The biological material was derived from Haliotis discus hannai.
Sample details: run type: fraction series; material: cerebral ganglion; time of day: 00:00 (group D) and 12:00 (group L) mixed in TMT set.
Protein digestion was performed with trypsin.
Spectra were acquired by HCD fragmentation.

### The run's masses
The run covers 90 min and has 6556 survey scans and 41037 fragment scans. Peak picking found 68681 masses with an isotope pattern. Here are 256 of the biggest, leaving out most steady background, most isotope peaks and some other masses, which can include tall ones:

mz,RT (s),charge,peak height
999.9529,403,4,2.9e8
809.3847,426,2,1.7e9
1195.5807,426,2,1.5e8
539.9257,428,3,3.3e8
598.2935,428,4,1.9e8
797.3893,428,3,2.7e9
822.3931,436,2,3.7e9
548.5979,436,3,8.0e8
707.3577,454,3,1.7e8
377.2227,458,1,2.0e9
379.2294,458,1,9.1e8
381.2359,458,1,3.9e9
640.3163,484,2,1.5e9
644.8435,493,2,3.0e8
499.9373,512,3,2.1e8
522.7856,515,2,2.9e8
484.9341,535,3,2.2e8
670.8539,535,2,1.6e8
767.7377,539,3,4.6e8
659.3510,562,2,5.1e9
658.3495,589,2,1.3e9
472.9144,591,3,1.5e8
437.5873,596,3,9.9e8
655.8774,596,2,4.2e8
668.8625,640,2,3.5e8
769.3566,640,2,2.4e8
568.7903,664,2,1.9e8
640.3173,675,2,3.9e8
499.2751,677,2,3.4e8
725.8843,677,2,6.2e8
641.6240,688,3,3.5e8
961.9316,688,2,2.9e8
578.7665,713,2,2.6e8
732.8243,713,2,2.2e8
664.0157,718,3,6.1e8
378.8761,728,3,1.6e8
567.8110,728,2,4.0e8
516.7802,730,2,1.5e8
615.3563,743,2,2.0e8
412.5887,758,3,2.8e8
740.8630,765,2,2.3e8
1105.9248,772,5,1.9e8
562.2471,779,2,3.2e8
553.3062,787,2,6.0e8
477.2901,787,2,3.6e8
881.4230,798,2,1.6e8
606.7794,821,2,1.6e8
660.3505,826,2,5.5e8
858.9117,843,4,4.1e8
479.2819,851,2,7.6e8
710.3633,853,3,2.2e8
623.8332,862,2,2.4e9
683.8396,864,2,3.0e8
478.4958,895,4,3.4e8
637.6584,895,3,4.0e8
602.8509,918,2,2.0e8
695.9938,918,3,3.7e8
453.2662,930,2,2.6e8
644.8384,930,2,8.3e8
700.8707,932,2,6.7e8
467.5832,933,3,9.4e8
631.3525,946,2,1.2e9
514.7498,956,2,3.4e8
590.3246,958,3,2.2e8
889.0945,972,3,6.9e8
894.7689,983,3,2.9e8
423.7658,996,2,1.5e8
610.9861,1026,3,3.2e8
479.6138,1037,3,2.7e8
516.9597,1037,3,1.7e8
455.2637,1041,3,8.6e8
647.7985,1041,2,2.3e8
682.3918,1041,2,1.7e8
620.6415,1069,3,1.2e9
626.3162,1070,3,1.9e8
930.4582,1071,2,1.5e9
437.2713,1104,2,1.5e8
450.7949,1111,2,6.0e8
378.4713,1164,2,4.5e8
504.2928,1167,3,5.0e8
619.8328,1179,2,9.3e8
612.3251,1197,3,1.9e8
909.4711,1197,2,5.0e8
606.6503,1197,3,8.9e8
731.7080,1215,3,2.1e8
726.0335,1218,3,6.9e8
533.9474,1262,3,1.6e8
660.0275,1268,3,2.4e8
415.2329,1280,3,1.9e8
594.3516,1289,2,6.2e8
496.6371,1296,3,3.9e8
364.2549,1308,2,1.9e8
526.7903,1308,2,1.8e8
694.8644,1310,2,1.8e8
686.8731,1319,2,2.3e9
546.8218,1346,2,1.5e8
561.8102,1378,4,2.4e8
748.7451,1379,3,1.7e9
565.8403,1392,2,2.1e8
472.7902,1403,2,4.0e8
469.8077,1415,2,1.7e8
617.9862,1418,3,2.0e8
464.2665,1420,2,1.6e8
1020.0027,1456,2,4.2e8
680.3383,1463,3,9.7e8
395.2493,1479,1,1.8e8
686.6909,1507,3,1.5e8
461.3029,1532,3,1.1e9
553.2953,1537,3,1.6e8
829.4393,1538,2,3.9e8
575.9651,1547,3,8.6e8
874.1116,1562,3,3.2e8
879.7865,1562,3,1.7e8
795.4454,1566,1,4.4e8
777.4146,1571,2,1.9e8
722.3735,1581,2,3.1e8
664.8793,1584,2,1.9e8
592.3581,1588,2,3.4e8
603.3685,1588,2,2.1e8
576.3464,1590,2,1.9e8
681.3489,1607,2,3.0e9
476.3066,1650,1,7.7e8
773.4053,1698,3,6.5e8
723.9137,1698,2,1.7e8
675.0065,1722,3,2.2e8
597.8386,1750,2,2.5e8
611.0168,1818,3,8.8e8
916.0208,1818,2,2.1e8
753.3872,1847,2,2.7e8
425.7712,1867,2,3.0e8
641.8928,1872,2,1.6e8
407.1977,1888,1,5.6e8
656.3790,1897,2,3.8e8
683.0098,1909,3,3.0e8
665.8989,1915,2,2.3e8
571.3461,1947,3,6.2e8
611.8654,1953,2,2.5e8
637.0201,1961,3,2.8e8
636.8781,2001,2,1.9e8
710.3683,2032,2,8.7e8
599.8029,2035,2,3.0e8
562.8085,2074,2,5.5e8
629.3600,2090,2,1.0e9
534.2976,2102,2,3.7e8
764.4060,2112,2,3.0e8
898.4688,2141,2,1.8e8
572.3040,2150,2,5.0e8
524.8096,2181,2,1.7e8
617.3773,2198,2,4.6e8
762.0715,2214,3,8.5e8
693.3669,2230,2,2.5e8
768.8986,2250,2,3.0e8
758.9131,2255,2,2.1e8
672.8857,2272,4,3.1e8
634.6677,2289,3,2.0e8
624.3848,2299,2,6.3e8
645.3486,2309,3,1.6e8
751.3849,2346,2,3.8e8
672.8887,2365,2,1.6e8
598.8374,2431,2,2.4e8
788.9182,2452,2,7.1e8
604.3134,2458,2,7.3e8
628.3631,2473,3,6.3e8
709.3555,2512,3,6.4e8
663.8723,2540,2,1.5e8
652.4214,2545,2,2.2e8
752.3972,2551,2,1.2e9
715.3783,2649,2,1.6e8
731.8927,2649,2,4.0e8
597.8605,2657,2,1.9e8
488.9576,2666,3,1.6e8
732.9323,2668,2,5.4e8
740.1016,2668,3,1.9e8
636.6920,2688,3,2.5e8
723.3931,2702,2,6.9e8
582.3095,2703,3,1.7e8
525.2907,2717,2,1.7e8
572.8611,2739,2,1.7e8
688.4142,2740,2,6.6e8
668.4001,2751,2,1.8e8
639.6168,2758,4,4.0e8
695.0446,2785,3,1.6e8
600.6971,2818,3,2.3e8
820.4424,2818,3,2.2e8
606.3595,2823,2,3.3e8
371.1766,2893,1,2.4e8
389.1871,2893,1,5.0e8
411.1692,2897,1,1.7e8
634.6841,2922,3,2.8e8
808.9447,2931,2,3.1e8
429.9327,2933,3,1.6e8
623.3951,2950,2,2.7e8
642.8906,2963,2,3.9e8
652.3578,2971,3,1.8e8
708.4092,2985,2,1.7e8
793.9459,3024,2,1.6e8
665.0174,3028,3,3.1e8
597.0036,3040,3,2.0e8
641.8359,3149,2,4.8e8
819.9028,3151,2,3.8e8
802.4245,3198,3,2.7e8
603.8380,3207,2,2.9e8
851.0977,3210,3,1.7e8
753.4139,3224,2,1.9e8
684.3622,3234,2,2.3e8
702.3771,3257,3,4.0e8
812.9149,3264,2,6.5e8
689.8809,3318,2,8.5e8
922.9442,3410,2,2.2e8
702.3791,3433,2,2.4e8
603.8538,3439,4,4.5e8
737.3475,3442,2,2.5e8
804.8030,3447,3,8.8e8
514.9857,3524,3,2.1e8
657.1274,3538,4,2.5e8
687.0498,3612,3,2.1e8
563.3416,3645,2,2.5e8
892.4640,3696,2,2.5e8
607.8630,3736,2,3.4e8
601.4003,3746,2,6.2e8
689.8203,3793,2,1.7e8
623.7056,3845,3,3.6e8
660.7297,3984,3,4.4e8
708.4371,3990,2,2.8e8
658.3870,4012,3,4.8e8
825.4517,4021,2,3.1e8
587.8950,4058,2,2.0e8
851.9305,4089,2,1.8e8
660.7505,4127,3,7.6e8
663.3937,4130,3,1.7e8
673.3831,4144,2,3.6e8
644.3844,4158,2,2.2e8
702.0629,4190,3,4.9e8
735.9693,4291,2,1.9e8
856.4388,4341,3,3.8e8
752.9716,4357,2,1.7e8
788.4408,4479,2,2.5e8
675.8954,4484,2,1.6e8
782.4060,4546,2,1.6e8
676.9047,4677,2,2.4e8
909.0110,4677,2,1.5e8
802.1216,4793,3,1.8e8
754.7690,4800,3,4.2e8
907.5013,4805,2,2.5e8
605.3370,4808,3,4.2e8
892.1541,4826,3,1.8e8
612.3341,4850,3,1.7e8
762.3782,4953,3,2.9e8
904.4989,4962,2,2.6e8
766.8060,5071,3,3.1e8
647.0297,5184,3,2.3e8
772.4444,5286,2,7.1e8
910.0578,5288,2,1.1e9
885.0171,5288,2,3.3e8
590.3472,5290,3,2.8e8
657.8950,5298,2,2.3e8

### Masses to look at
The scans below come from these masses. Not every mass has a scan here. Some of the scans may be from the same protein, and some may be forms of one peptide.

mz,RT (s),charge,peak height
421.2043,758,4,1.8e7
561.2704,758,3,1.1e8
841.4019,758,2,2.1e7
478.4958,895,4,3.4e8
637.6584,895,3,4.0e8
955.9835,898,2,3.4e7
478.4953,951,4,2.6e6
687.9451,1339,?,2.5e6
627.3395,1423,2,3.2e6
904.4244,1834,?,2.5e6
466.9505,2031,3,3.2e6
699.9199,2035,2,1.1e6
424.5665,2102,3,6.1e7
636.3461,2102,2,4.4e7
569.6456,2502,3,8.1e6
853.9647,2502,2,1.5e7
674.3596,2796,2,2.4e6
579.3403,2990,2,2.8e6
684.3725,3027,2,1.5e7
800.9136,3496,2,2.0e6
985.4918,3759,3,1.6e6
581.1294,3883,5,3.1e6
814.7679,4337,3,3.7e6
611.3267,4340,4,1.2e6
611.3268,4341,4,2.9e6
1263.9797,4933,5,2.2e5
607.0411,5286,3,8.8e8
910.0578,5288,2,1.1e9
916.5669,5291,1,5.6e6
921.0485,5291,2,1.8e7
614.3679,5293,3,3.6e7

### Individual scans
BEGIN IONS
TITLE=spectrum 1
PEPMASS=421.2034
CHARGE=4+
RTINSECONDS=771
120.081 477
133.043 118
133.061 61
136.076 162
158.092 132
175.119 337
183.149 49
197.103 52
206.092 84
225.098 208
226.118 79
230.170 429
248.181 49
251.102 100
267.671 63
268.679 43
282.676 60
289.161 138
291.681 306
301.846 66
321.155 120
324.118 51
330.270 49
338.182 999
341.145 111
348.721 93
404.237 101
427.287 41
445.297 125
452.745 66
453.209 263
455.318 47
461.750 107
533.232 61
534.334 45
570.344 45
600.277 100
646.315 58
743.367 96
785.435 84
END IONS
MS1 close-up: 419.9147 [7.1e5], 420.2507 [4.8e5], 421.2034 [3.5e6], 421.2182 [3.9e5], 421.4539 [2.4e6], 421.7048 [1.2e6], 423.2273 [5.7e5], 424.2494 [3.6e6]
Ion assignments: 120.081 = imm(F); 133.043 = imm(C(cam)); 136.076 = imm(Y); 158.092 = y1-NH3; 175.119 = y1; 197.103 = a2; 225.098 = b2; 226.118 = int. PQ; 230.170 = intact tag; 282.676 = b3-H2O²⁺; 291.681 = b3²⁺; 321.155 = y2-NH3; 338.182 = y2; 341.145 = int. PQD; 404.237 = b5²⁺; 427.287 = int. SK(+229.16)-H2O; 445.297 = int. SK(+229.16); 452.745 = b6-H2O²⁺; 453.209 = y3; 455.318 = int. K(+229.16)P; 461.750 = b6²⁺; 600.277 = y4
Best match: HSK(+229.16)PQDC(+57.02)FDYR (very strong, 99%)
Protein: Hemocyanin type 1 (A0A7R6RYX0, Haliotis discus)

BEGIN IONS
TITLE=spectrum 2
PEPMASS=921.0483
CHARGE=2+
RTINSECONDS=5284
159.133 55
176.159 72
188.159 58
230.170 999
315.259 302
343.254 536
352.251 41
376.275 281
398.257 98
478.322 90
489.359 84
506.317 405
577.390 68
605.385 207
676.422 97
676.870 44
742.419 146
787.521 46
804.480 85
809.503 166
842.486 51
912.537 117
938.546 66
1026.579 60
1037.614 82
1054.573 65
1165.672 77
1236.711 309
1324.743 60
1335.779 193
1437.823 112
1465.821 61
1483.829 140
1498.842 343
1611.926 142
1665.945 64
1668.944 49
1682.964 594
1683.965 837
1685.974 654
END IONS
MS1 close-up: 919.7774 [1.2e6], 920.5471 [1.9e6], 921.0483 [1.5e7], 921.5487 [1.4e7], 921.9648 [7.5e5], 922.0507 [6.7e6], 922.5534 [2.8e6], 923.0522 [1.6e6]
Ion assignments: 230.170 = intact tag; 315.259 = a1; 343.254 = b1; 376.275 = y1; 478.322 = a2; 489.359 = y2; 506.317 = b2; 577.390 = a3; 605.385 = b3; 676.422 = b4; 787.521 = y5; 804.480 = b5; 912.537 = p-NH3²⁺; 938.546 = y6; 1026.579 = a7; 1037.614 = y7; 1054.573 = b7; 1165.672 = y8; 1236.711 = y9; 1335.779 = y10; 1437.823 = a11; 1465.821 = b11; 1498.842 = y11
Best match: (+229.16)-LYVAQVENALLK(+229.16), carrying a sodium ion in place of a proton (+21.982 Da) at an undetermined site (strong, 90%)
Protein: Hemocyanin type 1 (A0A7R6RYX0, Haliotis discus)

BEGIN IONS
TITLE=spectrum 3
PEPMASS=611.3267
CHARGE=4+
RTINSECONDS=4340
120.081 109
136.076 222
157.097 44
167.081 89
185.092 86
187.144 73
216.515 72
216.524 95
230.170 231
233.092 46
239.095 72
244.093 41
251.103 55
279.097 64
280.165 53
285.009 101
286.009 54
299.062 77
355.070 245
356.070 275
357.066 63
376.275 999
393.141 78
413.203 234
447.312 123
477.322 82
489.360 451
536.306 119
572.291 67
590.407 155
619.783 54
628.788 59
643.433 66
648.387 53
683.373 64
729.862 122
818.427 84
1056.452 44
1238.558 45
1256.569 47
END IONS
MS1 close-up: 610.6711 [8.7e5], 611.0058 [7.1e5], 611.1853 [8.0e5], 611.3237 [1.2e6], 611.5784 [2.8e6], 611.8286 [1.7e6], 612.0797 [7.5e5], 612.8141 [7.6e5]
Ion assignments: 120.081 = imm(F); 136.076 = imm(Y); 157.097 = int. PS-CO; 167.081 = int. PS-H2O; 185.092 = int. PS; 230.170 = intact tag; 251.103 = a2; 279.097 = b2; 376.275 = y1; 393.141 = b3; 413.203 = int. PSLD; 489.360 = y2; 590.407 = y3; 619.783 = b10-H2O²⁺; 628.788 = b10²⁺; 643.433 = y4-H2O; 1056.452 = b8; 1238.558 = b10-H2O; 1256.569 = b10
Best match: YDNLEFHHLSIPSLDATLK(+229.16) (strong, 90%)
Protein: Hemocyanin type 1 (A0A7R6RYX0, Haliotis discus)

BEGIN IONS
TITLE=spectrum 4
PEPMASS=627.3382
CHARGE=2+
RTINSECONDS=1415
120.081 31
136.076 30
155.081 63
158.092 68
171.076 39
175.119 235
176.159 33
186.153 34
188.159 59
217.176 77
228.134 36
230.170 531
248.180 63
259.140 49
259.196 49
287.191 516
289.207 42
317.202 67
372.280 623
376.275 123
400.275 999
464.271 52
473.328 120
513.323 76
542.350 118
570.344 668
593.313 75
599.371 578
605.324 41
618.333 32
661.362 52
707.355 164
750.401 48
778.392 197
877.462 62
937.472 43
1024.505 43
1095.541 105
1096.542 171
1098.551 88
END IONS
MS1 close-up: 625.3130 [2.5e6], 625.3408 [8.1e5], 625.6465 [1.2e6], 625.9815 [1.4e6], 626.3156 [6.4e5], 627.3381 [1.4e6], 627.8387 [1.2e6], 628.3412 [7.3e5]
Ion assignments: 120.081 = imm(F); 158.092 = y1-NH3; 175.119 = y1; 230.170 = intact tag; 259.140 = y2-NH3; 289.207 = a1; 317.202 = b1; 464.271 = b2; 593.313 = b3; 618.333 = p-H2O²⁺; 661.362 = y6; 707.355 = b4; 750.401 = a5; 778.392 = b5; 877.462 = b6; 937.472 = y8
Best match: (+229.16)-SFENAVTTR (very strong, 99%)
Protein: Hemocyanin type 1 (A0A7R6RYX0, Haliotis discus)

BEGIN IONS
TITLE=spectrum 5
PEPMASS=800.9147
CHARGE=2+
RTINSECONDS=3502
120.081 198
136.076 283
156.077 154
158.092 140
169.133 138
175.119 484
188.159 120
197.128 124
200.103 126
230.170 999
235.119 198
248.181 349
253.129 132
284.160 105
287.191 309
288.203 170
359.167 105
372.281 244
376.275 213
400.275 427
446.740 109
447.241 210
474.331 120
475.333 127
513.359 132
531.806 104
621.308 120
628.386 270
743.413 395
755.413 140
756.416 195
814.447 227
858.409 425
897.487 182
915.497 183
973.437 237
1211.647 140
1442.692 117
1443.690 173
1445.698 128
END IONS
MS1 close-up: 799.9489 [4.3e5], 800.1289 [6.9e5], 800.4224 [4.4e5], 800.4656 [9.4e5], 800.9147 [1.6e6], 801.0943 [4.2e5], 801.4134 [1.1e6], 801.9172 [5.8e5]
Ion assignments: 120.081 = imm(F); 136.076 = imm(Y); 158.092 = y1-NH3; 175.119 = y1; 230.170 = intact tag; 287.191 = b1; 359.167 = y3-NH3; 372.281 = a2; 400.275 = b2; 513.359 = b3; 628.386 = b4; 743.413 = b5; 814.447 = b6; 858.409 = y7; 897.487 = b7-H2O; 915.497 = b7; 973.437 = y8
Best match: (+229.16)-GLIDDATYFNSR (very strong, 99%)
Protein: Hemocyanin type 1 (A0A7R6RYX0, Haliotis discus)

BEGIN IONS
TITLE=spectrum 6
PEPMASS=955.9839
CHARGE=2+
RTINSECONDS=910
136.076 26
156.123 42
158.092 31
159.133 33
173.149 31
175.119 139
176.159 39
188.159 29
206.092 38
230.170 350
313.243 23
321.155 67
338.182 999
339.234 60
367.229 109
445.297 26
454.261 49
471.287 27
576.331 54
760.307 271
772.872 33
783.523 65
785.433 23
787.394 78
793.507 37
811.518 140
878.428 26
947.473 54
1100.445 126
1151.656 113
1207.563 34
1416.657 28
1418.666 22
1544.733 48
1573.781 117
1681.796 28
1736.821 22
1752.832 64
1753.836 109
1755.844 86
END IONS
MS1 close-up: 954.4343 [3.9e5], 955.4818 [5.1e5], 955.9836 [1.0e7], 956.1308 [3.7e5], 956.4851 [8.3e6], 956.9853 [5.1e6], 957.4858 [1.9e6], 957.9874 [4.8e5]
Against scan 1, the neutral mass is about 229.17 Da heavier. Shared peaks include scan 1's y1 and y2. Moved by the same mass, divided by the ion's charge: scan 1's b2 to 454.261, b6²⁺ to 576.331.
Ion assignments: 136.076 = imm(Y); 158.092 = y1-NH3; 175.119 = y1; 230.170 = intact tag; 321.155 = y2-NH3; 338.182 = y2; 339.234 = a1; 367.229 = b1; 445.297 = int. SK(+229.16); 454.261 = b2; 576.331 = b6²⁺; 760.307 = y5; 772.872 = y10²⁺; 783.523 = a3; 787.394 = b9²⁺; 793.507 = b3-H2O; 811.518 = b3; 947.473 = p-NH3²⁺; 1100.445 = y8; 1151.656 = b6; 1544.733 = y10; 1573.781 = b9
Best match: (+229.16)-HSK(+229.16)PQDC(+57.02)FDYR (very strong, 99%)
Protein: Hemocyanin type 1 (A0A7R6RYX0, Haliotis discus)

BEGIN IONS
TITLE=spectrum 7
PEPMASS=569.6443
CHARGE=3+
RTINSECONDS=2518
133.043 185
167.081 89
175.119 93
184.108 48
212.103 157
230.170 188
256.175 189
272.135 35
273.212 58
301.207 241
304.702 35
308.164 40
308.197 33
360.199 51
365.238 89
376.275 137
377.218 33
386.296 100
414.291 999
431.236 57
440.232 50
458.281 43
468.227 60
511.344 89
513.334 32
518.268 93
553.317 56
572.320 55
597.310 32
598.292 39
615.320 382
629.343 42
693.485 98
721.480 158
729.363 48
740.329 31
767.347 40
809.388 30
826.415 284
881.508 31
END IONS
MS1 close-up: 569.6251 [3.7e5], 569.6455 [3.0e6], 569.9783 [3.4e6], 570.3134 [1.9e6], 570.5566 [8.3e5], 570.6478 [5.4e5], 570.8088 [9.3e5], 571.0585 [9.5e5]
Ion assignments: 133.043 = imm(C(cam)); 175.119 = y1; 184.108 = int. PN-CO; 212.103 = int. PN; 230.170 = intact tag; 272.135 = y2-NH3; 273.212 = a1; 301.207 = b1; 308.164 = y6²⁺; 308.197 = int. LPP; 360.199 = y3; 386.296 = a2; 414.291 = b2; 431.236 = y4; 468.227 = int. PPLC(+57.02); 511.344 = b3; 518.268 = y5; 597.310 = y6-H2O; 598.292 = y6-NH3; 615.320 = y6; 693.485 = a5; 721.480 = b5; 729.363 = y7; 809.388 = y8-NH3; 826.415 = y8; 881.508 = b6
Best match: (+229.16)-ALPPLC(+57.02)PNPSAANR (very strong, 99%)
Protein: Hemocyanin type 1 (A0A7R6RYX0, Haliotis discus)

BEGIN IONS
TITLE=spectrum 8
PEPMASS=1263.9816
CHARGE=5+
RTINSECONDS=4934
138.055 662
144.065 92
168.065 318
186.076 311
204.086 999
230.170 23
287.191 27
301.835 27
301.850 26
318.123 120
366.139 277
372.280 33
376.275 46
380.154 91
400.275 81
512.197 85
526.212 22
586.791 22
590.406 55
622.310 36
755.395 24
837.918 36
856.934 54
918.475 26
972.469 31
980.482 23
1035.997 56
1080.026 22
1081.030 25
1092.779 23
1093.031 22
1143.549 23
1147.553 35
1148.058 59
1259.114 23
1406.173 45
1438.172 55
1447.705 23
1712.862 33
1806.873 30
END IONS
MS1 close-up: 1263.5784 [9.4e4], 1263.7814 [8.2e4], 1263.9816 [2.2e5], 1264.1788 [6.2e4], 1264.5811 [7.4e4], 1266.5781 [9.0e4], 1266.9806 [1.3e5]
Ion assignments: nothing assigned
Best match: none found

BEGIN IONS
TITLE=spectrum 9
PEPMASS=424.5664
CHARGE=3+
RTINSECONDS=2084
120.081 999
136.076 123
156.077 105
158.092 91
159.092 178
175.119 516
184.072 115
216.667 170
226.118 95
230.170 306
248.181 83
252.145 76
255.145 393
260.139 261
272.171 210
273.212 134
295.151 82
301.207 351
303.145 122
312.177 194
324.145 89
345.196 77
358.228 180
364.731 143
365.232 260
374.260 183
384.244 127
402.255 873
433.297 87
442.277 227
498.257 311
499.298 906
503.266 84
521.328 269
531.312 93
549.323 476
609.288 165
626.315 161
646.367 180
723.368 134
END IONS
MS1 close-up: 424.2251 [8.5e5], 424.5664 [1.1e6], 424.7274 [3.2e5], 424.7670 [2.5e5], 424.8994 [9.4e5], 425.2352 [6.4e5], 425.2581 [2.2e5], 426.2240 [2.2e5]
Ion assignments: 120.081 = imm(F); 158.092 = y1-NH3; 159.092 = imm(W); 175.119 = y1; 226.118 = int. PQ; 230.170 = intact tag; 273.212 = a1; 295.151 = y2-NH3; 301.207 = b1; 312.177 = y2; 324.145 = int. WH; 374.260 = a2; 384.244 = b2-H2O; 402.255 = b2; 498.257 = y3; 521.328 = a3; 531.312 = b3-H2O; 549.323 = b3; 609.288 = y4-NH3; 626.315 = y4; 723.368 = y5
Best match: (+229.16)-ATFPQWHR (very strong, 99%)
Protein: Hemocyanin type 1 (A0A7R6RYX0, Haliotis discus)

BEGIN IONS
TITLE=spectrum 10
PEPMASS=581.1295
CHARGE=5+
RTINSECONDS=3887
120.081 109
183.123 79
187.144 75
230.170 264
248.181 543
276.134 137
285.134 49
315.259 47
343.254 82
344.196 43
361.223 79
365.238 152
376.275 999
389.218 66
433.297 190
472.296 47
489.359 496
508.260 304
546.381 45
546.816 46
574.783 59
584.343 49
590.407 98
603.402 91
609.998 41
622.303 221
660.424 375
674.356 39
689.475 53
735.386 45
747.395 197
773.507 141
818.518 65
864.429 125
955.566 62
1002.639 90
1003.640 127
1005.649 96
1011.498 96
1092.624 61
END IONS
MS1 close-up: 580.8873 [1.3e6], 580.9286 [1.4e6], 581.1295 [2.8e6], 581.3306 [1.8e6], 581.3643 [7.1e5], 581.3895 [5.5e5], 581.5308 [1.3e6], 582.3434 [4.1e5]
Ion assignments: 120.081 = imm(F); 230.170 = intact tag; 365.238 = a1; 508.260 = b2; 574.783 = b7²⁺; 622.303 = b3; 735.386 = b4; 864.429 = b5; 1011.498 = b6
Best match: (+229.16)-YDNLEFHHLSIPSLDATLK(+229.16)AR picked at isotope +3 (moderate, 70%)
Protein: Hemocyanin type 1 (A0A7R6RYX0, Haliotis discus), if the peptide is right

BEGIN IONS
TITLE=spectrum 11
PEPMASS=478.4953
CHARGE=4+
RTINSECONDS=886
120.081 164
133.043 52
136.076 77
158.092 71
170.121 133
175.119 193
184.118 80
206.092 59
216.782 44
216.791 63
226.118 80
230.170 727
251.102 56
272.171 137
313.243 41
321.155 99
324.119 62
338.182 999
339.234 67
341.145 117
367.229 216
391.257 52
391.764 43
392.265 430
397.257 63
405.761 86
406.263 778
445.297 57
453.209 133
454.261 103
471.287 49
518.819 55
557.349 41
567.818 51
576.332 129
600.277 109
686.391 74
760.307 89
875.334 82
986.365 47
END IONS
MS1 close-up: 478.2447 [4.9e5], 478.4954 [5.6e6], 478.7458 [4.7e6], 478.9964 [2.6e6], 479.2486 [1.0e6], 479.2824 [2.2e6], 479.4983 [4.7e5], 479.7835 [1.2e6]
Same neutral mass as scan 6, in a different charge state and at about the same time. The peaks in common include scan 6's b1, b2, b6²⁺, y1, y2 and y5.
Ion assignments: 120.081 = imm(F); 133.043 = imm(C(cam)); 136.076 = imm(Y); 158.092 = y1-NH3; 175.119 = y1; 184.118 = b1²⁺; 226.118 = int. PQ; 230.170 = intact tag; 321.155 = y2-NH3; 338.182 = y2; 339.234 = a1; 341.145 = int. PQD; 367.229 = b1; 397.257 = b3-H2O²⁺; 406.263 = b3²⁺; 445.297 = int. SK(+229.16); 453.209 = y3; 454.261 = b2; 518.819 = b5²⁺; 567.818 = b6-NH3²⁺; 576.332 = b6²⁺; 600.277 = y4; 760.307 = y5; 875.334 = y6; 986.365 = y7-NH3
Best match: (+229.16)-HSK(+229.16)PQDC(+57.02)FDYR (very strong, 99%)
Protein: Hemocyanin type 1 (A0A7R6RYX0, Haliotis discus)

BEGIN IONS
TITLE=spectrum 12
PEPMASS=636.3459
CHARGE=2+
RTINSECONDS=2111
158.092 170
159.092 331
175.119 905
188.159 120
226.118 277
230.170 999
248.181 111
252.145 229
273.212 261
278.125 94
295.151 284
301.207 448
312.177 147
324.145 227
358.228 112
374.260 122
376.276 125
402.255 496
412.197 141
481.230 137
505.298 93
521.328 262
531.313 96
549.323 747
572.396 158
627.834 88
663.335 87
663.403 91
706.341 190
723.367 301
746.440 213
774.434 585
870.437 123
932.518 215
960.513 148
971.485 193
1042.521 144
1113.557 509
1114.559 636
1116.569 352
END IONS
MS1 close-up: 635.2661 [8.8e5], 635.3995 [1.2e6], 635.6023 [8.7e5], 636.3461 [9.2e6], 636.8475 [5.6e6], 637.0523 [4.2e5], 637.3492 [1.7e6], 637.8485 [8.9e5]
Same neutral mass as scan 9, in a different charge state and at about the same time. Recurring here: that scan's b1, b2, b3, y1, y2 and y5.
Ion assignments: 158.092 = y1-NH3; 159.092 = imm(W); 175.119 = y1; 226.118 = int. PQ; 230.170 = intact tag; 273.212 = a1; 295.151 = y2-NH3; 301.207 = b1; 312.177 = y2; 324.145 = int. WH; 374.260 = a2; 402.255 = b2; 412.197 = int. PQW; 481.230 = y3-NH3; 521.328 = a3; 531.313 = b3-H2O; 549.323 = b3; 627.834 = p-NH3²⁺; 706.341 = y5-NH3; 723.367 = y5; 746.440 = a5; 774.434 = b5; 870.437 = y6; 932.518 = a6; 960.513 = b6; 971.485 = y7
Best match: (+229.16)-ATFPQWHR (very strong, 99%)
Protein: Hemocyanin type 1 (A0A7R6RYX0, Haliotis discus)

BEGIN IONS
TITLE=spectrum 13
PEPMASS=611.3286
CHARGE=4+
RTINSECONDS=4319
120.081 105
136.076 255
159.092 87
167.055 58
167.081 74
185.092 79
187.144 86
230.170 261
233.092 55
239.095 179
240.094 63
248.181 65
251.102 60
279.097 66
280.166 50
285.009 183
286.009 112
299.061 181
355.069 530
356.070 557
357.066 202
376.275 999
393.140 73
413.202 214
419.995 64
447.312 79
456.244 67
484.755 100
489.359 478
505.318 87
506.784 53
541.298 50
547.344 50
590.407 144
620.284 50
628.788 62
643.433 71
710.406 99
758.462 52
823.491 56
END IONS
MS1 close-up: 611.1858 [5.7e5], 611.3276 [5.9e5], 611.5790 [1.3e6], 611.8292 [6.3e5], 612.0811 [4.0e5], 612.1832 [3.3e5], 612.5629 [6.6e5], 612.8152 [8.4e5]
Same precursor as scan 3 and at about the same time. Shared peaks include that scan's b2, b3, b10²⁺, y1, y2 and y3.
Ion assignments: 120.081 = imm(F); 136.076 = imm(Y); 230.170 = intact tag; 251.102 = a2; 279.097 = b2; 376.275 = y1; 393.140 = b3; 413.202 = int. PSLD; 489.359 = y2; 590.407 = y3; 628.788 = b10²⁺; 643.433 = y4-H2O; 758.462 = y5-H2O
Best match: YDNLEFHHLSIPSLDATLK(+229.16) (strong, 90%)
Protein: Hemocyanin type 1 (A0A7R6RYX0, Haliotis discus)

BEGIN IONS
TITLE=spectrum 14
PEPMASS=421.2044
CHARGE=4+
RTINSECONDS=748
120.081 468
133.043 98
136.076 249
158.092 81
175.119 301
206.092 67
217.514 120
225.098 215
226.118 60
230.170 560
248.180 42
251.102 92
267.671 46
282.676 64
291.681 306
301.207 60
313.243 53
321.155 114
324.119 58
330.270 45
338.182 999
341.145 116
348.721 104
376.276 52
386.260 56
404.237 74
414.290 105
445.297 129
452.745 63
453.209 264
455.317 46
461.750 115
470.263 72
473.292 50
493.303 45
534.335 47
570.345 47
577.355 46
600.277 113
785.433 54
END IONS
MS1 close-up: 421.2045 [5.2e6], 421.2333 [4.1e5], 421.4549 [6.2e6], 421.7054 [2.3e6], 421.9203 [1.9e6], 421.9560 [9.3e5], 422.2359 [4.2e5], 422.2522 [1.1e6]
Same precursor as scan 1 and at about the same time. The peaks in common include scan 1's b2, b3²⁺, b5²⁺, b6²⁺, y1, y2, y3 and y4.
Ion assignments: 120.081 = imm(F); 133.043 = imm(C(cam)); 136.076 = imm(Y); 158.092 = y1-NH3; 175.119 = y1; 225.098 = b2; 226.118 = int. PQ; 230.170 = intact tag; 282.676 = b3-H2O²⁺; 291.681 = b3²⁺; 321.155 = y2-NH3; 338.182 = y2; 341.145 = int. PQD; 404.237 = b5²⁺; 445.297 = int. SK(+229.16); 452.745 = b6-H2O²⁺; 453.209 = y3; 455.317 = int. K(+229.16)P; 461.750 = b6²⁺; 600.277 = y4
Best match: HSK(+229.16)PQDC(+57.02)FDYR (very strong, 99%)
Protein: Hemocyanin type 1 (A0A7R6RYX0, Haliotis discus)

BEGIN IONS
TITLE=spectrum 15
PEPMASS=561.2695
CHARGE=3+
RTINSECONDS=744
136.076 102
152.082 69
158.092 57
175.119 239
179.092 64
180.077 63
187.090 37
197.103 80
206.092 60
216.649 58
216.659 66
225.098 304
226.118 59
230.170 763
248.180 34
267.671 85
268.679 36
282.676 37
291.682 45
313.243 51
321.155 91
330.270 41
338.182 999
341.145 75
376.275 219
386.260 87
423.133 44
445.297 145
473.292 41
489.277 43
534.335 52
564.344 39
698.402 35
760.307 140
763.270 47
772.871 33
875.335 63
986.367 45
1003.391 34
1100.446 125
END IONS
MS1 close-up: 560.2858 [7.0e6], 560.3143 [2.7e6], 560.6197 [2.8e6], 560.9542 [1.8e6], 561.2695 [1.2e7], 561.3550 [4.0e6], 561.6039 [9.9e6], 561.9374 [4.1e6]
The same neutral mass as scan 14, at another charge and at about the same time. Shared peaks include that scan's b2, b3²⁺, y1 and y2.
Ion assignments: 136.076 = imm(Y); 158.092 = y1-NH3; 175.119 = y1; 197.103 = a2; 225.098 = b2; 226.118 = int. PQ; 230.170 = intact tag; 282.676 = b3-H2O²⁺; 291.682 = b3²⁺; 321.155 = y2-NH3; 338.182 = y2; 341.145 = int. PQD; 423.133 = int. DC(+57.02)F; 445.297 = int. SK(+229.16); 564.344 = b3-H2O; 698.402 = int. K(+229.16)PQD; 760.307 = y5; 763.270 = int. PQDC(+57.02)FD; 772.871 = y10²⁺; 875.335 = y6; 986.367 = y7-NH3; 1003.391 = y7; 1100.446 = y8
Best match: HSK(+229.16)PQDC(+57.02)FDYR (very strong, 99%)
Protein: Hemocyanin type 1 (A0A7R6RYX0, Haliotis discus)

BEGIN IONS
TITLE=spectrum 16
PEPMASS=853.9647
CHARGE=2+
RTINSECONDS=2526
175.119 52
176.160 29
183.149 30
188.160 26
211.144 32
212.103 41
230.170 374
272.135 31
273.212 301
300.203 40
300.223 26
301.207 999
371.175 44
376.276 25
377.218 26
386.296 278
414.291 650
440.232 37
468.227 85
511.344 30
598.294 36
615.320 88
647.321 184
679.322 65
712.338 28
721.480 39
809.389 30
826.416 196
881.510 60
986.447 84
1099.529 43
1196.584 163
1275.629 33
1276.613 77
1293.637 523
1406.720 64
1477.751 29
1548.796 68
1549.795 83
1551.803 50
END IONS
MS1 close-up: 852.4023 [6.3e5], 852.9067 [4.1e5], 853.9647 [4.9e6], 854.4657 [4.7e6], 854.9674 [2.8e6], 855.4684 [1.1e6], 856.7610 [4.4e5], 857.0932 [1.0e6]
Same neutral mass as scan 7, in a different charge state and at about the same time. The peaks in common include scan 7's b1, b2, b3, b5, b6, y1, y6 and y8.
Ion assignments: 175.119 = y1; 183.149 = int. LP-CO; 211.144 = int. LP; 212.103 = int. PN; 230.170 = intact tag; 272.135 = y2-NH3; 273.212 = a1; 301.207 = b1; 371.175 = int. PLC(+57.02); 386.296 = a2; 414.291 = b2; 468.227 = int. PPLC(+57.02); 511.344 = b3; 598.294 = y6-NH3; 615.320 = y6; 647.321 = y12²⁺; 679.322 = int. PPLC(+57.02)PN; 712.338 = y7-NH3; 721.480 = b5; 809.389 = y8-NH3; 826.416 = y8; 881.510 = b6; 986.447 = y9; 1099.529 = y10; 1196.584 = y11; 1275.629 = y12-H2O; 1276.613 = y12-NH3; 1293.637 = y12; 1406.720 = y13
Best match: (+229.16)-ALPPLC(+57.02)PNPSAANR (very strong, 99%)
Protein: Hemocyanin type 1 (A0A7R6RYX0, Haliotis discus)

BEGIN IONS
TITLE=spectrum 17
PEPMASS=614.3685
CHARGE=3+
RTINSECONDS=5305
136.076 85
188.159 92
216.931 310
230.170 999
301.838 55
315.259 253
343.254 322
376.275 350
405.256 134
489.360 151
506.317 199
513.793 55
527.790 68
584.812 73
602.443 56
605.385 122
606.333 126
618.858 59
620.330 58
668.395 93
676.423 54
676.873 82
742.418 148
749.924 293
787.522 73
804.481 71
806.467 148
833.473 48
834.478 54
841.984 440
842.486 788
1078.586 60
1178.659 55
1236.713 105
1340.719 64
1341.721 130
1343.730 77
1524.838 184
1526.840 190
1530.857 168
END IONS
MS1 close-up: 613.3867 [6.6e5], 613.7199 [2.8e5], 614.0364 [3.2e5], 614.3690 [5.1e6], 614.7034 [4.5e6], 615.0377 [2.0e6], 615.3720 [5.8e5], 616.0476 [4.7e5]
Same neutral mass as scan 2, in a different charge state and at about the same time. The peaks in common include scan 2's b2, b3, b4, b5, y1, y2, y5 and y9.
Ion assignments: 136.076 = imm(Y); 230.170 = intact tag; 315.259 = a1; 343.254 = b1; 376.275 = y1; 489.360 = y2; 506.317 = b2; 602.443 = y3; 605.385 = b3; 618.858 = y9²⁺; 668.395 = y10²⁺; 676.423 = b4; 749.924 = y11²⁺; 787.522 = y5; 804.481 = b5; 1236.713 = y9
Best match: (+229.16)-LYVAQVENALLK(+229.16) with a sodium ion in place of a proton (+21.982 Da); the site is not settled (strong, 90%)
Protein: Hemocyanin type 1 (A0A7R6RYX0, Haliotis discus)

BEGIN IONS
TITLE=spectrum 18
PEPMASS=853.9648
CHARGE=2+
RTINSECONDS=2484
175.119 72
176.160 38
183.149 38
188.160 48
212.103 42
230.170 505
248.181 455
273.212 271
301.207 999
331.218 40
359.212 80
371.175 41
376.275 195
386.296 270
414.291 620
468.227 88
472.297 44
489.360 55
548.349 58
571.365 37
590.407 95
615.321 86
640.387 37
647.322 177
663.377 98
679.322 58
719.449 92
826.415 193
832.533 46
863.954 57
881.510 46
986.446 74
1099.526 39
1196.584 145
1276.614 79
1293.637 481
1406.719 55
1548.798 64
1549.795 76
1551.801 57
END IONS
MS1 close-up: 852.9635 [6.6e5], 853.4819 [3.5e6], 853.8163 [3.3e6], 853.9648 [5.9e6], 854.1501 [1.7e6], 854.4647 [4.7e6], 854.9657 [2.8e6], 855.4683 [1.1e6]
Same precursor as scan 16. The peaks in common include scan 16's y6, y8, y9, y10, y11, y12, y12²⁺ and y13.
Ion assignments: 175.119 = y1; 212.103 = int. PN; 230.170 = intact tag; 273.212 = a1; 301.207 = b1; 371.175 = int. PLC(+57.02); 386.296 = a2; 414.291 = b2; 468.227 = int. PPLC(+57.02); 615.321 = y6; 647.322 = y12²⁺; 679.322 = int. PPLC(+57.02)PN; 826.415 = y8; 881.510 = b6; 986.446 = y9; 1099.526 = y10; 1196.584 = y11; 1276.614 = y12-NH3; 1293.637 = y12; 1406.719 = y13
Best match: (+229.16)-ALPPLC(+57.02)PNPSAANR (very strong, 99%)
Protein: Hemocyanin type 1 (A0A7R6RYX0, Haliotis discus)

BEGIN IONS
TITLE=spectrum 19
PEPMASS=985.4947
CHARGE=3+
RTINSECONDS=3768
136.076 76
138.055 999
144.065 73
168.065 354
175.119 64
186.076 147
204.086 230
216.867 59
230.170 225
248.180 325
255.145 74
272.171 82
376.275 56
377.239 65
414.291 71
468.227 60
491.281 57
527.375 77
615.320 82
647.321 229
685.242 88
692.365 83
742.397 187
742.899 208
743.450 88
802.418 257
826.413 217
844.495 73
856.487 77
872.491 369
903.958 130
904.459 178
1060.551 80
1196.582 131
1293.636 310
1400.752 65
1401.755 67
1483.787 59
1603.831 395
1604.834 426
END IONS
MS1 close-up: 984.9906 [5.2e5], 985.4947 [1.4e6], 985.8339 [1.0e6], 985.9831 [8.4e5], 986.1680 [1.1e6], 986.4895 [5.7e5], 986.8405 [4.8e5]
Compared with scan 18, the neutral mass is about 1247.55 Da heavier. The peaks in common include scan 18's y1, y6, y8, y11, y12 and y12²⁺.
Ion assignments: 136.076 = imm(Y); 175.119 = y1; 230.170 = intact tag; 615.320 = y6; 647.321 = y12²⁺; 826.413 = y8; 1196.582 = y11; 1293.636 = y12
Best match: (+229.16)-SADGYQAIASFHALPPLC(+57.02)PNPSAANR (weak, 60%)
Protein: Hemocyanin type 1 (A0A7R6RYX0, Haliotis discus), if the peptide is right

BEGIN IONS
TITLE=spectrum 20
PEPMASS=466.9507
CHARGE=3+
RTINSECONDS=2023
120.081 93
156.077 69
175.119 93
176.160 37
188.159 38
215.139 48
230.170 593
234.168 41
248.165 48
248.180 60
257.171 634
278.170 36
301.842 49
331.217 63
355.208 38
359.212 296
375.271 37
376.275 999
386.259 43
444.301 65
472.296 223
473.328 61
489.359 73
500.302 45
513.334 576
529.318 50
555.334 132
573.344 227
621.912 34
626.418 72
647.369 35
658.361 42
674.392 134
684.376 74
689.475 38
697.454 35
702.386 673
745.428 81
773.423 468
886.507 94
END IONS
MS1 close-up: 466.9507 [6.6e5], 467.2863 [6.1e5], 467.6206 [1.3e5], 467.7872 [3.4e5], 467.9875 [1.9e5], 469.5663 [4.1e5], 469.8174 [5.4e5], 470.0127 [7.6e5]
Ion assignments: 215.139 = int. IT; 230.170 = intact tag; 257.171 = y2²⁺; 331.217 = a1; 359.212 = b1; 376.275 = y1; 444.301 = a2; 472.296 = b2; 513.334 = y2; 555.334 = b3-H2O; 573.344 = b3; 626.418 = y3; 674.392 = a4; 684.376 = b4-H2O; 697.454 = y4; 702.386 = b4; 745.428 = a5; 773.423 = b5; 886.507 = b6
Best match: (+229.16)-EITEALHK(+229.16) (very strong, 99%)
Protein: Hemocyanin type 1 (A0A7R6RYX0, Haliotis discus)

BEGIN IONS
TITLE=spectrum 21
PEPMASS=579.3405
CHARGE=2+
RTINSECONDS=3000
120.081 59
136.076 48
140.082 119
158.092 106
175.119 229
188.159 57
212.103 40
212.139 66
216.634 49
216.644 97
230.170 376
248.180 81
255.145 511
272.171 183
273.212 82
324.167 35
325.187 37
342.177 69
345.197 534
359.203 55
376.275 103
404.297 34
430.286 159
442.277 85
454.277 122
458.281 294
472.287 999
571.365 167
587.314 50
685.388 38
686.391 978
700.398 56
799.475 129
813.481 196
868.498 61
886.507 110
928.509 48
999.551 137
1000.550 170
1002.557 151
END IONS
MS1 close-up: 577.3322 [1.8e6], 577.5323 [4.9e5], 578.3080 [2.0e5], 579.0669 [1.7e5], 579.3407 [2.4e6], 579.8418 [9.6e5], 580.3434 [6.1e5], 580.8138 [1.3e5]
Ion assignments: 158.092 = y1-NH3; 175.119 = y1; 230.170 = intact tag; 255.145 = y2-NH3; 272.171 = y2; 342.177 = y3-NH3; 345.197 = b1; 359.203 = y3; 430.286 = a2; 454.277 = y4-H2O; 458.281 = b2; 472.287 = y4; 571.365 = b3; 587.314 = y5; 686.391 = b4; 700.398 = y6; 799.475 = b5; 813.481 = y7; 868.498 = b6-H2O; 886.507 = b6
Best match: (+229.16)-N(+0.98)IIDLSPR (very strong, 99%)
Protein: Hemocyanin type 1 (A0A7R6RYX0, Haliotis discus)

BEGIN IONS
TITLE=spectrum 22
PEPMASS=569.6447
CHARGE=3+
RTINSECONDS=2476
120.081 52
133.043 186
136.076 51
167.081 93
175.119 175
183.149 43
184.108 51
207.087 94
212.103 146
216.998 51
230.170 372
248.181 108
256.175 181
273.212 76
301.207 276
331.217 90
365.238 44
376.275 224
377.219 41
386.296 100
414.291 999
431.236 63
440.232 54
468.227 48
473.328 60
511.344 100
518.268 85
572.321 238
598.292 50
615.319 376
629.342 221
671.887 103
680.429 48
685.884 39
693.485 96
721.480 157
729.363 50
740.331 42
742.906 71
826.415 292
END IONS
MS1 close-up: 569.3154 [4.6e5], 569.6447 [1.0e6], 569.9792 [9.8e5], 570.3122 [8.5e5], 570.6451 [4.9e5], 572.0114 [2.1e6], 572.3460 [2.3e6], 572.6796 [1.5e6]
The same precursor as scan 7. Shared peaks include that scan's b3, b5, y1, y4, y5, y6, y7 and y8.
Ion assignments: 133.043 = imm(C(cam)); 175.119 = y1; 184.108 = int. PN-CO; 212.103 = int. PN; 230.170 = intact tag; 273.212 = a1; 301.207 = b1; 386.296 = a2; 414.291 = b2; 431.236 = y4; 468.227 = int. PPLC(+57.02); 511.344 = b3; 518.268 = y5; 598.292 = y6-NH3; 615.319 = y6; 693.485 = a5; 721.480 = b5; 729.363 = y7; 826.415 = y8
Best match: (+229.16)-ALPPLC(+57.02)PNPSAANR (very strong, 99%)
Protein: Hemocyanin type 1 (A0A7R6RYX0, Haliotis discus)

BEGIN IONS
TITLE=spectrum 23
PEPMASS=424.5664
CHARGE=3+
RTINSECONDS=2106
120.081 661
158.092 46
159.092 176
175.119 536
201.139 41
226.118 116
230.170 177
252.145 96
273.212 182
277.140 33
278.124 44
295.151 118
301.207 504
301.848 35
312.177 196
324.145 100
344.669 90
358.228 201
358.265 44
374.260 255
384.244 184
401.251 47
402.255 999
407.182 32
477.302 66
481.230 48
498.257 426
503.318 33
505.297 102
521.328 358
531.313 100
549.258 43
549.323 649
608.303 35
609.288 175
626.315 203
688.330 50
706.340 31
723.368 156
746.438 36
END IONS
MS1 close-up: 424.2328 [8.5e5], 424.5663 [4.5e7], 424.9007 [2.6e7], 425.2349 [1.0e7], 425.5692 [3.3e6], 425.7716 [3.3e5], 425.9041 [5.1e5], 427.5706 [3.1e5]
Same precursor as scan 9 and at about the same time. The peaks in common include that scan's b1, b2, b3, y1, y2, y3, y4 and y5.
Ion assignments: 120.081 = imm(F); 158.092 = y1-NH3; 159.092 = imm(W); 175.119 = y1; 226.118 = int. PQ; 230.170 = intact tag; 273.212 = a1; 295.151 = y2-NH3; 301.207 = b1; 312.177 = y2; 324.145 = int. WH; 374.260 = a2; 384.244 = b2-H2O; 402.255 = b2; 481.230 = y3-NH3; 498.257 = y3; 521.328 = a3; 531.313 = b3-H2O; 549.258 = int. PQWH; 549.323 = b3; 608.303 = y4-H2O; 609.288 = y4-NH3; 626.315 = y4; 706.340 = y5-NH3; 723.368 = y5
Best match: (+229.16)-ATFPQWHR (very strong, 99%)
Protein: Hemocyanin type 1 (A0A7R6RYX0, Haliotis discus)

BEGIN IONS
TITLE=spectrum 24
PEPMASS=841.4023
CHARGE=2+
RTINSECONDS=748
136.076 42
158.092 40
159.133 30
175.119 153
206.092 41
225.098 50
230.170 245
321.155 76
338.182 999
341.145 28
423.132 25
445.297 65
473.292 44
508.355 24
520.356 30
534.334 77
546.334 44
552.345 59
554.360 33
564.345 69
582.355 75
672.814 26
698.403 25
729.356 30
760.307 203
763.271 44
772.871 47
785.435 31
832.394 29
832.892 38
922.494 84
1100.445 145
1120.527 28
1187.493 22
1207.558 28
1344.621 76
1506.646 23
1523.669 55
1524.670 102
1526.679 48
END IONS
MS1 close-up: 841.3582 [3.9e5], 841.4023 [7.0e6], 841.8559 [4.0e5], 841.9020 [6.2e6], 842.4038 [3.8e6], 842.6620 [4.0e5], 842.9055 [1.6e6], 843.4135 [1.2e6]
Same neutral mass as scan 14, at another charge and at about the same time. Recurring here: scan 14's b2, y1 and y2.
Ion assignments: 136.076 = imm(Y); 158.092 = y1-NH3; 175.119 = y1; 225.098 = b2; 230.170 = intact tag; 321.155 = y2-NH3; 338.182 = y2; 341.145 = int. PQD; 423.132 = int. DC(+57.02)F; 445.297 = int. SK(+229.16); 554.360 = a3; 564.345 = b3-H2O; 582.355 = b3; 672.814 = b9²⁺; 698.403 = int. K(+229.16)PQD; 729.356 = y9²⁺; 760.307 = y5; 763.271 = int. PQDC(+57.02)FD; 772.871 = y10²⁺; 832.394 = p-H2O²⁺; 832.892 = p-NH3²⁺; 922.494 = b6; 1100.445 = y8; 1344.621 = b9
Best match: HSK(+229.16)PQDC(+57.02)FDYR (very strong, 99%)
Protein: Hemocyanin type 1 (A0A7R6RYX0, Haliotis discus)

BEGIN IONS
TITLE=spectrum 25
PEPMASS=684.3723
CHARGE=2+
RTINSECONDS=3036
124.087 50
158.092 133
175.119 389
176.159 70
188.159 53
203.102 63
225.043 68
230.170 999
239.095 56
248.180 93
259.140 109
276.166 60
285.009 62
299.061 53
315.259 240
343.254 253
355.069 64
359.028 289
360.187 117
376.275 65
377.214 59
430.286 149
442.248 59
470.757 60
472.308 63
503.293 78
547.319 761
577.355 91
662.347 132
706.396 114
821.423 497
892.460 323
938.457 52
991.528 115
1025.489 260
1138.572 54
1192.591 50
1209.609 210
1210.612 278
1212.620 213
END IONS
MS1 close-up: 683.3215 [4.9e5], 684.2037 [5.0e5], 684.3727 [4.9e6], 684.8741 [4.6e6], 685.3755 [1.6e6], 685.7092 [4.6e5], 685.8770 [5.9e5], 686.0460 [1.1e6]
Relative to scan 4, the neutral mass is about 114.07 Da heavier. The peaks in common include scan 4's y1. Moved by the same mass: that scan's b4 to 821.423 (b5 here), b5 to 892.460 (b6 here), b6 to 991.528 (b7 here).
Ion assignments: 158.092 = y1-NH3; 175.119 = y1; 203.102 = int. TT; 230.170 = intact tag; 259.140 = y2-NH3; 276.166 = y2; 315.259 = a1; 343.254 = b1; 360.187 = y3-NH3; 377.214 = y3; 430.286 = b2; 547.319 = y5; 577.355 = b3; 662.347 = y6; 706.396 = b4; 821.423 = b5; 892.460 = b6; 938.457 = y8; 991.528 = b7; 1025.489 = y9
Best match: (+229.16)-ISFEN(+0.98)AVTTR (very strong, 99%)
Protein: Hemocyanin type 1 (A0A7R6RYX0, Haliotis discus)

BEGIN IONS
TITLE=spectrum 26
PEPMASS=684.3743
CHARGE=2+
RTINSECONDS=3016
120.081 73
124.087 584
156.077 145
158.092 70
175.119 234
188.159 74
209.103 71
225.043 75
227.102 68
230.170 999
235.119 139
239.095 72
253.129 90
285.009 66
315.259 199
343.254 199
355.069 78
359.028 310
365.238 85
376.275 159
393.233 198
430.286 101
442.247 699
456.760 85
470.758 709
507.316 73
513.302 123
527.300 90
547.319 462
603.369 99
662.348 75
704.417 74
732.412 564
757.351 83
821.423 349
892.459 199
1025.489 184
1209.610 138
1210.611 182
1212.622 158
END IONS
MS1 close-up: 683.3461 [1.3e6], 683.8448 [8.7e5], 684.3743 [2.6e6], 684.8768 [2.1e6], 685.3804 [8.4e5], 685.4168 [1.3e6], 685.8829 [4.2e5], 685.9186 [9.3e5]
The same precursor as scan 25 and at about the same time. Shared peaks include that scan's b1, b2, b5, b6, y1, y5, y6 and y9.
Ion assignments: 120.081 = imm(F); 158.092 = y1-NH3; 175.119 = y1; 230.170 = intact tag; 315.259 = a1; 343.254 = b1; 430.286 = b2; 547.319 = y5; 662.348 = y6; 821.423 = b5; 892.459 = b6; 1025.489 = y9
Best match: (+229.16)-ISFEN(+0.98)AVTTR (very strong, 99%)
Protein: Hemocyanin type 1 (A0A7R6RYX0, Haliotis discus)

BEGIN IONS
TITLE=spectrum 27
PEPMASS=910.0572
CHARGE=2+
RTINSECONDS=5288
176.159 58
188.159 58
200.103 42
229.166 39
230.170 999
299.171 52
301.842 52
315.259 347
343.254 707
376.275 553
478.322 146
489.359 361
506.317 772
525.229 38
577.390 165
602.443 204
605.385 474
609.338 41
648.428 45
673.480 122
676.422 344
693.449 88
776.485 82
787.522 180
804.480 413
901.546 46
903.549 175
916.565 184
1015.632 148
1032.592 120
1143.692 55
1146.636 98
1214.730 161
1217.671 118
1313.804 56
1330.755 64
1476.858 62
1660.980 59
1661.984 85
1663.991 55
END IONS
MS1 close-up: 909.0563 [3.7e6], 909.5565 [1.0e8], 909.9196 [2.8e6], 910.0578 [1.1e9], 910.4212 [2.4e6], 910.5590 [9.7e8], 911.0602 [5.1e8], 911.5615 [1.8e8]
Relative to scan 2, this peptide measures about 21.98 Da lighter. Recurring here: that scan's b1, b2, b3, b4, b5, y1, y2 and y5. Moved by the same mass: scan 2's b7 to 1032.592, y6 to 916.565, y7 to 1015.632, y8 to 1143.692, y9 to 1214.730.
Ion assignments: 200.103 = int. AQ; 230.170 = intact tag; 299.171 = int. VAQ; 315.259 = a1; 343.254 = b1; 376.275 = y1; 478.322 = a2; 489.359 = y2; 506.317 = b2; 577.390 = a3; 602.443 = y3; 605.385 = b3; 648.428 = a4; 673.480 = y4; 676.422 = b4; 776.485 = a5; 787.522 = y5; 804.480 = b5; 901.546 = p-NH3²⁺; 903.549 = b6; 916.565 = y6; 1015.632 = y7; 1032.592 = b7; 1143.692 = y8; 1146.636 = b8; 1214.730 = y9; 1217.671 = b9; 1313.804 = y10; 1330.755 = b10; 1476.858 = y11
Best match: (+229.16)-LYVAQVENALLK(+229.16) (very strong, 99%)
Protein: Hemocyanin type 1 (A0A7R6RYX0, Haliotis discus)

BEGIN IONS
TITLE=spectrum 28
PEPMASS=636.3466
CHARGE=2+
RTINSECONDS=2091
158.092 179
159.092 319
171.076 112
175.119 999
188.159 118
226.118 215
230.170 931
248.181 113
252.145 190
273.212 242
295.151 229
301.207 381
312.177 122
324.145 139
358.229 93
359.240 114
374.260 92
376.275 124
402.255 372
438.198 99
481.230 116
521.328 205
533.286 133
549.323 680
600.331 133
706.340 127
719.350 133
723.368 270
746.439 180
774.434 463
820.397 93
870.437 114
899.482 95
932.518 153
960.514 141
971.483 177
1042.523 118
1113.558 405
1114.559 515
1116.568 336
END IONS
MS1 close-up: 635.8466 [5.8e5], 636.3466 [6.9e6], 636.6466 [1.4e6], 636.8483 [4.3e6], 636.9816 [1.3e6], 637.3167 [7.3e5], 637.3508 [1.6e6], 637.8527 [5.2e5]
Same neutral mass as scan 9, in a different charge state and at about the same time. The peaks in common include scan 9's b1, b2, b3, y1, y2 and y5.
Ion assignments: 158.092 = y1-NH3; 159.092 = imm(W); 175.119 = y1; 226.118 = int. PQ; 230.170 = intact tag; 273.212 = a1; 295.151 = y2-NH3; 301.207 = b1; 312.177 = y2; 324.145 = int. WH; 374.260 = a2; 402.255 = b2; 481.230 = y3-NH3; 521.328 = a3; 549.323 = b3; 706.340 = y5-NH3; 723.368 = y5; 746.439 = a5; 774.434 = b5; 870.437 = y6; 932.518 = a6; 960.514 = b6; 971.483 = y7
Best match: (+229.16)-ATFPQWHR (very strong, 99%)
Protein: Hemocyanin type 1 (A0A7R6RYX0, Haliotis discus)

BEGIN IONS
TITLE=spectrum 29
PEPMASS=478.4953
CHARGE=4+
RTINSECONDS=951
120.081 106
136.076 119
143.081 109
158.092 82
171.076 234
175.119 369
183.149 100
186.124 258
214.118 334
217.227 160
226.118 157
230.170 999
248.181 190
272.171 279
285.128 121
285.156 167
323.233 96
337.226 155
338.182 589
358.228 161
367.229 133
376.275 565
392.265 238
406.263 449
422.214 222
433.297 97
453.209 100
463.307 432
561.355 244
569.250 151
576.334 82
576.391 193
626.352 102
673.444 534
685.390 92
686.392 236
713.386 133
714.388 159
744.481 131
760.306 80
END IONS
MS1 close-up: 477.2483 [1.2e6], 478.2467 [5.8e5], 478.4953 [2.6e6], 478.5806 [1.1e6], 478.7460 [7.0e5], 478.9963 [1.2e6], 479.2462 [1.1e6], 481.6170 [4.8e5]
Same precursor as scan 11. The peaks in common include scan 11's b1, b3²⁺, b6²⁺, y1, y2, y3 and y5.
Ion assignments: 120.081 = imm(F); 136.076 = imm(Y); 158.092 = y1-NH3; 175.119 = y1; 230.170 = intact tag; 338.182 = y2; 367.229 = b1; 406.263 = b3²⁺; 453.209 = y3; 576.334 = b6²⁺; 760.306 = y5
Best match: (+229.16)-HSK(+229.16)PQDC(+57.02)FDYR (very strong, 99%)
Protein: Hemocyanin type 1 (A0A7R6RYX0, Haliotis discus)

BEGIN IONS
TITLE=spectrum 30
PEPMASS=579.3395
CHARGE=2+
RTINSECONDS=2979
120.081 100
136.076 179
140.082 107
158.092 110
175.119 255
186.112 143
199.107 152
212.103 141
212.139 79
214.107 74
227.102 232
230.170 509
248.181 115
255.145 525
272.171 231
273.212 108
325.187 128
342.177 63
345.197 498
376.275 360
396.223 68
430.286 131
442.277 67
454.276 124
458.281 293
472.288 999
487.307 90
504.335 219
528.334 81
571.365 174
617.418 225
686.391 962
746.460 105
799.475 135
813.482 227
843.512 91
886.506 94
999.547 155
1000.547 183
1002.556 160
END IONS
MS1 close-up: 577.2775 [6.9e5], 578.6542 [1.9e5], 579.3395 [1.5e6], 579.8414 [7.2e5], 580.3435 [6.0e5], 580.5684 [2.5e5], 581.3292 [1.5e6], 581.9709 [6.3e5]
The same precursor as scan 21 and at about the same time. The peaks in common include scan 21's b3, b4, b5, b6, y1, y2, y4 and y7.
Ion assignments: 158.092 = y1-NH3; 175.119 = y1; 230.170 = intact tag; 255.145 = y2-NH3; 272.171 = y2; 342.177 = y3-NH3; 345.197 = b1; 430.286 = a2; 454.276 = y4-H2O; 458.281 = b2; 472.288 = y4; 571.365 = b3; 686.391 = b4; 799.475 = b5; 813.482 = y7; 886.506 = b6
Best match: (+229.16)-N(+0.98)IIDLSPR (very strong, 99%)
Protein: Hemocyanin type 1 (A0A7R6RYX0, Haliotis discus)

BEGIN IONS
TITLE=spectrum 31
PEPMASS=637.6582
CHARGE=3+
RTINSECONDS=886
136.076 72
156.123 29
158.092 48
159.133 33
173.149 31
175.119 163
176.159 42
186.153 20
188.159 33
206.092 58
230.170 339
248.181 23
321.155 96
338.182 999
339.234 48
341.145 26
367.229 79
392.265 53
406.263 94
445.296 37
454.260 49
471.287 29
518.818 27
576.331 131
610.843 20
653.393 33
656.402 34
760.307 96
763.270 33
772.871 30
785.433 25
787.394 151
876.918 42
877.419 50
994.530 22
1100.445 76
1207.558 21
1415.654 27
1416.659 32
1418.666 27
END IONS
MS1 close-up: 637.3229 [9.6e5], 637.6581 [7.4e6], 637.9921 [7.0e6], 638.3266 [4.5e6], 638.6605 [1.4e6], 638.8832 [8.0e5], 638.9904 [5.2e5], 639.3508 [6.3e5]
Same neutral mass as scan 6, in a different charge state and at about the same time. Recurring here: that scan's b2, b6²⁺, b9²⁺, y1, y2, y5, y8 and y10²⁺.
Ion assignments: 136.076 = imm(Y); 158.092 = y1-NH3; 175.119 = y1; 230.170 = intact tag; 321.155 = y2-NH3; 338.182 = y2; 339.234 = a1; 341.145 = int. PQD; 367.229 = b1; 406.263 = b3²⁺; 445.296 = int. SK(+229.16); 454.260 = b2; 518.818 = b5²⁺; 576.331 = b6²⁺; 760.307 = y5; 763.270 = int. PQDC(+57.02)FD; 772.871 = y10²⁺; 787.394 = b9²⁺; 1100.445 = y8
Best match: (+229.16)-HSK(+229.16)PQDC(+57.02)FDYR (very strong, 99%)
Protein: Hemocyanin type 1 (A0A7R6RYX0, Haliotis discus)

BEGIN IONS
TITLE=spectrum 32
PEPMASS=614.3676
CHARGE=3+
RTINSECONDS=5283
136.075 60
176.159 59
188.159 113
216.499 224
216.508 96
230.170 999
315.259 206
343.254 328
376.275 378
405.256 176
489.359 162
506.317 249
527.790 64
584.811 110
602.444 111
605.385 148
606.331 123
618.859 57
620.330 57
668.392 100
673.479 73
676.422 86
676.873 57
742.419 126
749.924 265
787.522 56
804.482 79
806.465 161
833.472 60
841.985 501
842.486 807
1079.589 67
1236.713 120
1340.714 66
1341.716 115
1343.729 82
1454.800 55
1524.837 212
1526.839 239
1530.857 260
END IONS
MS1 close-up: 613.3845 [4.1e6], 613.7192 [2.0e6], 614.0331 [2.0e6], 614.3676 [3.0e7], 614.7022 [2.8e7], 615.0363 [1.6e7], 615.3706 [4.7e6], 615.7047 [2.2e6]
The same neutral mass as scan 2, at another charge and at about the same time. The peaks in common include scan 2's b2, b3, b4, b5, y1, y2, y5 and y9.
Ion assignments: 136.075 = imm(Y); 230.170 = intact tag; 315.259 = a1; 343.254 = b1; 376.275 = y1; 489.359 = y2; 506.317 = b2; 602.444 = y3; 605.385 = b3; 618.859 = y9²⁺; 668.392 = y10²⁺; 673.479 = y4; 676.422 = b4; 749.924 = y11²⁺; 787.522 = y5; 804.482 = b5; 1236.713 = y9
Best match: (+229.16)-LYVAQVENALLK(+229.16), carrying a sodium ion in place of a proton (+21.982 Da) at an undetermined site (strong, 90%)
Protein: Hemocyanin type 1 (A0A7R6RYX0, Haliotis discus)

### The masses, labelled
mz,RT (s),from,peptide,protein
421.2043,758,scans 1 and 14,HSK(+229.16)PQDC(+57.02)FDYR,Hemocyanin type 1 (A0A7R6RYX0)
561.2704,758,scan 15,HSK(+229.16)PQDC(+57.02)FDYR,Hemocyanin type 1 (A0A7R6RYX0)
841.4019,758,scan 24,HSK(+229.16)PQDC(+57.02)FDYR,Hemocyanin type 1 (A0A7R6RYX0)
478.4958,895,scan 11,(+229.16)-HSK(+229.16)PQDC(+57.02)FDYR,Hemocyanin type 1 (A0A7R6RYX0)
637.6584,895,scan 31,(+229.16)-HSK(+229.16)PQDC(+57.02)FDYR,Hemocyanin type 1 (A0A7R6RYX0)
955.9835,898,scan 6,(+229.16)-HSK(+229.16)PQDC(+57.02)FDYR,Hemocyanin type 1 (A0A7R6RYX0)
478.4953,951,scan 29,(+229.16)-HSK(+229.16)PQDC(+57.02)FDYR,Hemocyanin type 1 (A0A7R6RYX0)
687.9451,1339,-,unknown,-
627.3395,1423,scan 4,(+229.16)-SFENAVTTR,Hemocyanin type 1 (A0A7R6RYX0)
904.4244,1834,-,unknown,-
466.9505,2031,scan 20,(+229.16)-EITEALHK(+229.16),Hemocyanin type 1 (A0A7R6RYX0)
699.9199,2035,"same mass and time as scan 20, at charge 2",(+229.16)-EITEALHK(+229.16),Hemocyanin type 1 (A0A7R6RYX0)
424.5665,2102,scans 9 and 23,(+229.16)-ATFPQWHR,Hemocyanin type 1 (A0A7R6RYX0)
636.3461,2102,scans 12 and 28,(+229.16)-ATFPQWHR,Hemocyanin type 1 (A0A7R6RYX0)
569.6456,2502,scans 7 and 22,(+229.16)-ALPPLC(+57.02)PNPSAANR,Hemocyanin type 1 (A0A7R6RYX0)
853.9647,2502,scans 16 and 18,(+229.16)-ALPPLC(+57.02)PNPSAANR,Hemocyanin type 1 (A0A7R6RYX0)
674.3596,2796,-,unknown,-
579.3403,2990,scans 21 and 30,(+229.16)-N(+0.98)IIDLSPR,Hemocyanin type 1 (A0A7R6RYX0)
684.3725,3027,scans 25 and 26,(+229.16)-ISFEN(+0.98)AVTTR,Hemocyanin type 1 (A0A7R6RYX0)
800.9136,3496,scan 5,(+229.16)-GLIDDATYFNSR,Hemocyanin type 1 (A0A7R6RYX0)
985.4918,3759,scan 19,(+229.16)-SADGYQAIASFHALPPLC(+57.02)PNPSAANR (uncertain),"Hemocyanin type 1 (A0A7R6RYX0), if the peptide is right"
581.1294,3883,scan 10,(+229.16)-YDNLEFHHLSIPSLDATLK(+229.16)AR picked at isotope +3 (uncertain),"Hemocyanin type 1 (A0A7R6RYX0), if the peptide is right"
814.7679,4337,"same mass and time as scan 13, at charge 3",YDNLEFHHLSIPSLDATLK(+229.16),Hemocyanin type 1 (A0A7R6RYX0)
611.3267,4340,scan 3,YDNLEFHHLSIPSLDATLK(+229.16),Hemocyanin type 1 (A0A7R6RYX0)
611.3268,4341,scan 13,YDNLEFHHLSIPSLDATLK(+229.16),Hemocyanin type 1 (A0A7R6RYX0)
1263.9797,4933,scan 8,unknown,-
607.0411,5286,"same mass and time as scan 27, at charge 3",(+229.16)-LYVAQVENALLK(+229.16),Hemocyanin type 1 (A0A7R6RYX0)
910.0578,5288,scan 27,(+229.16)-LYVAQVENALLK(+229.16),Hemocyanin type 1 (A0A7R6RYX0)
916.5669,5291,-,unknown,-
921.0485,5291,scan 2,"(+229.16)-LYVAQVENALLK(+229.16), carrying a sodium ion in place of a proton (+21.982 Da) at an undetermined site",Hemocyanin type 1 (A0A7R6RYX0)
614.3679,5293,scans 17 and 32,(+229.16)-LYVAQVENALLK(+229.16) with a sodium ion in place of a proton (+21.982 Da) (unlocalised),Hemocyanin type 1 (A0A7R6RYX0)

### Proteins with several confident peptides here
- Scans 1, 2, 3, 4, 5, 6, 7, 9, 11, 12, 13, 14, 15, 16, 17, 18, 20, 21, 22, 23, 24, 25, 26, 27, 28, 29, 30, 31 and 32: 10 peptides of Hemocyanin type 1 (A0A7R6RYX0, Haliotis discus). These scans cover residues 1339-1350, 1371-1382, 1396-1405, 1524-1534, 1541-1559, 1624-1631, 1688-1695, 1724-1737 and 1746-1753 of its 3420 residues. Scans 10 and 19 may belong here too.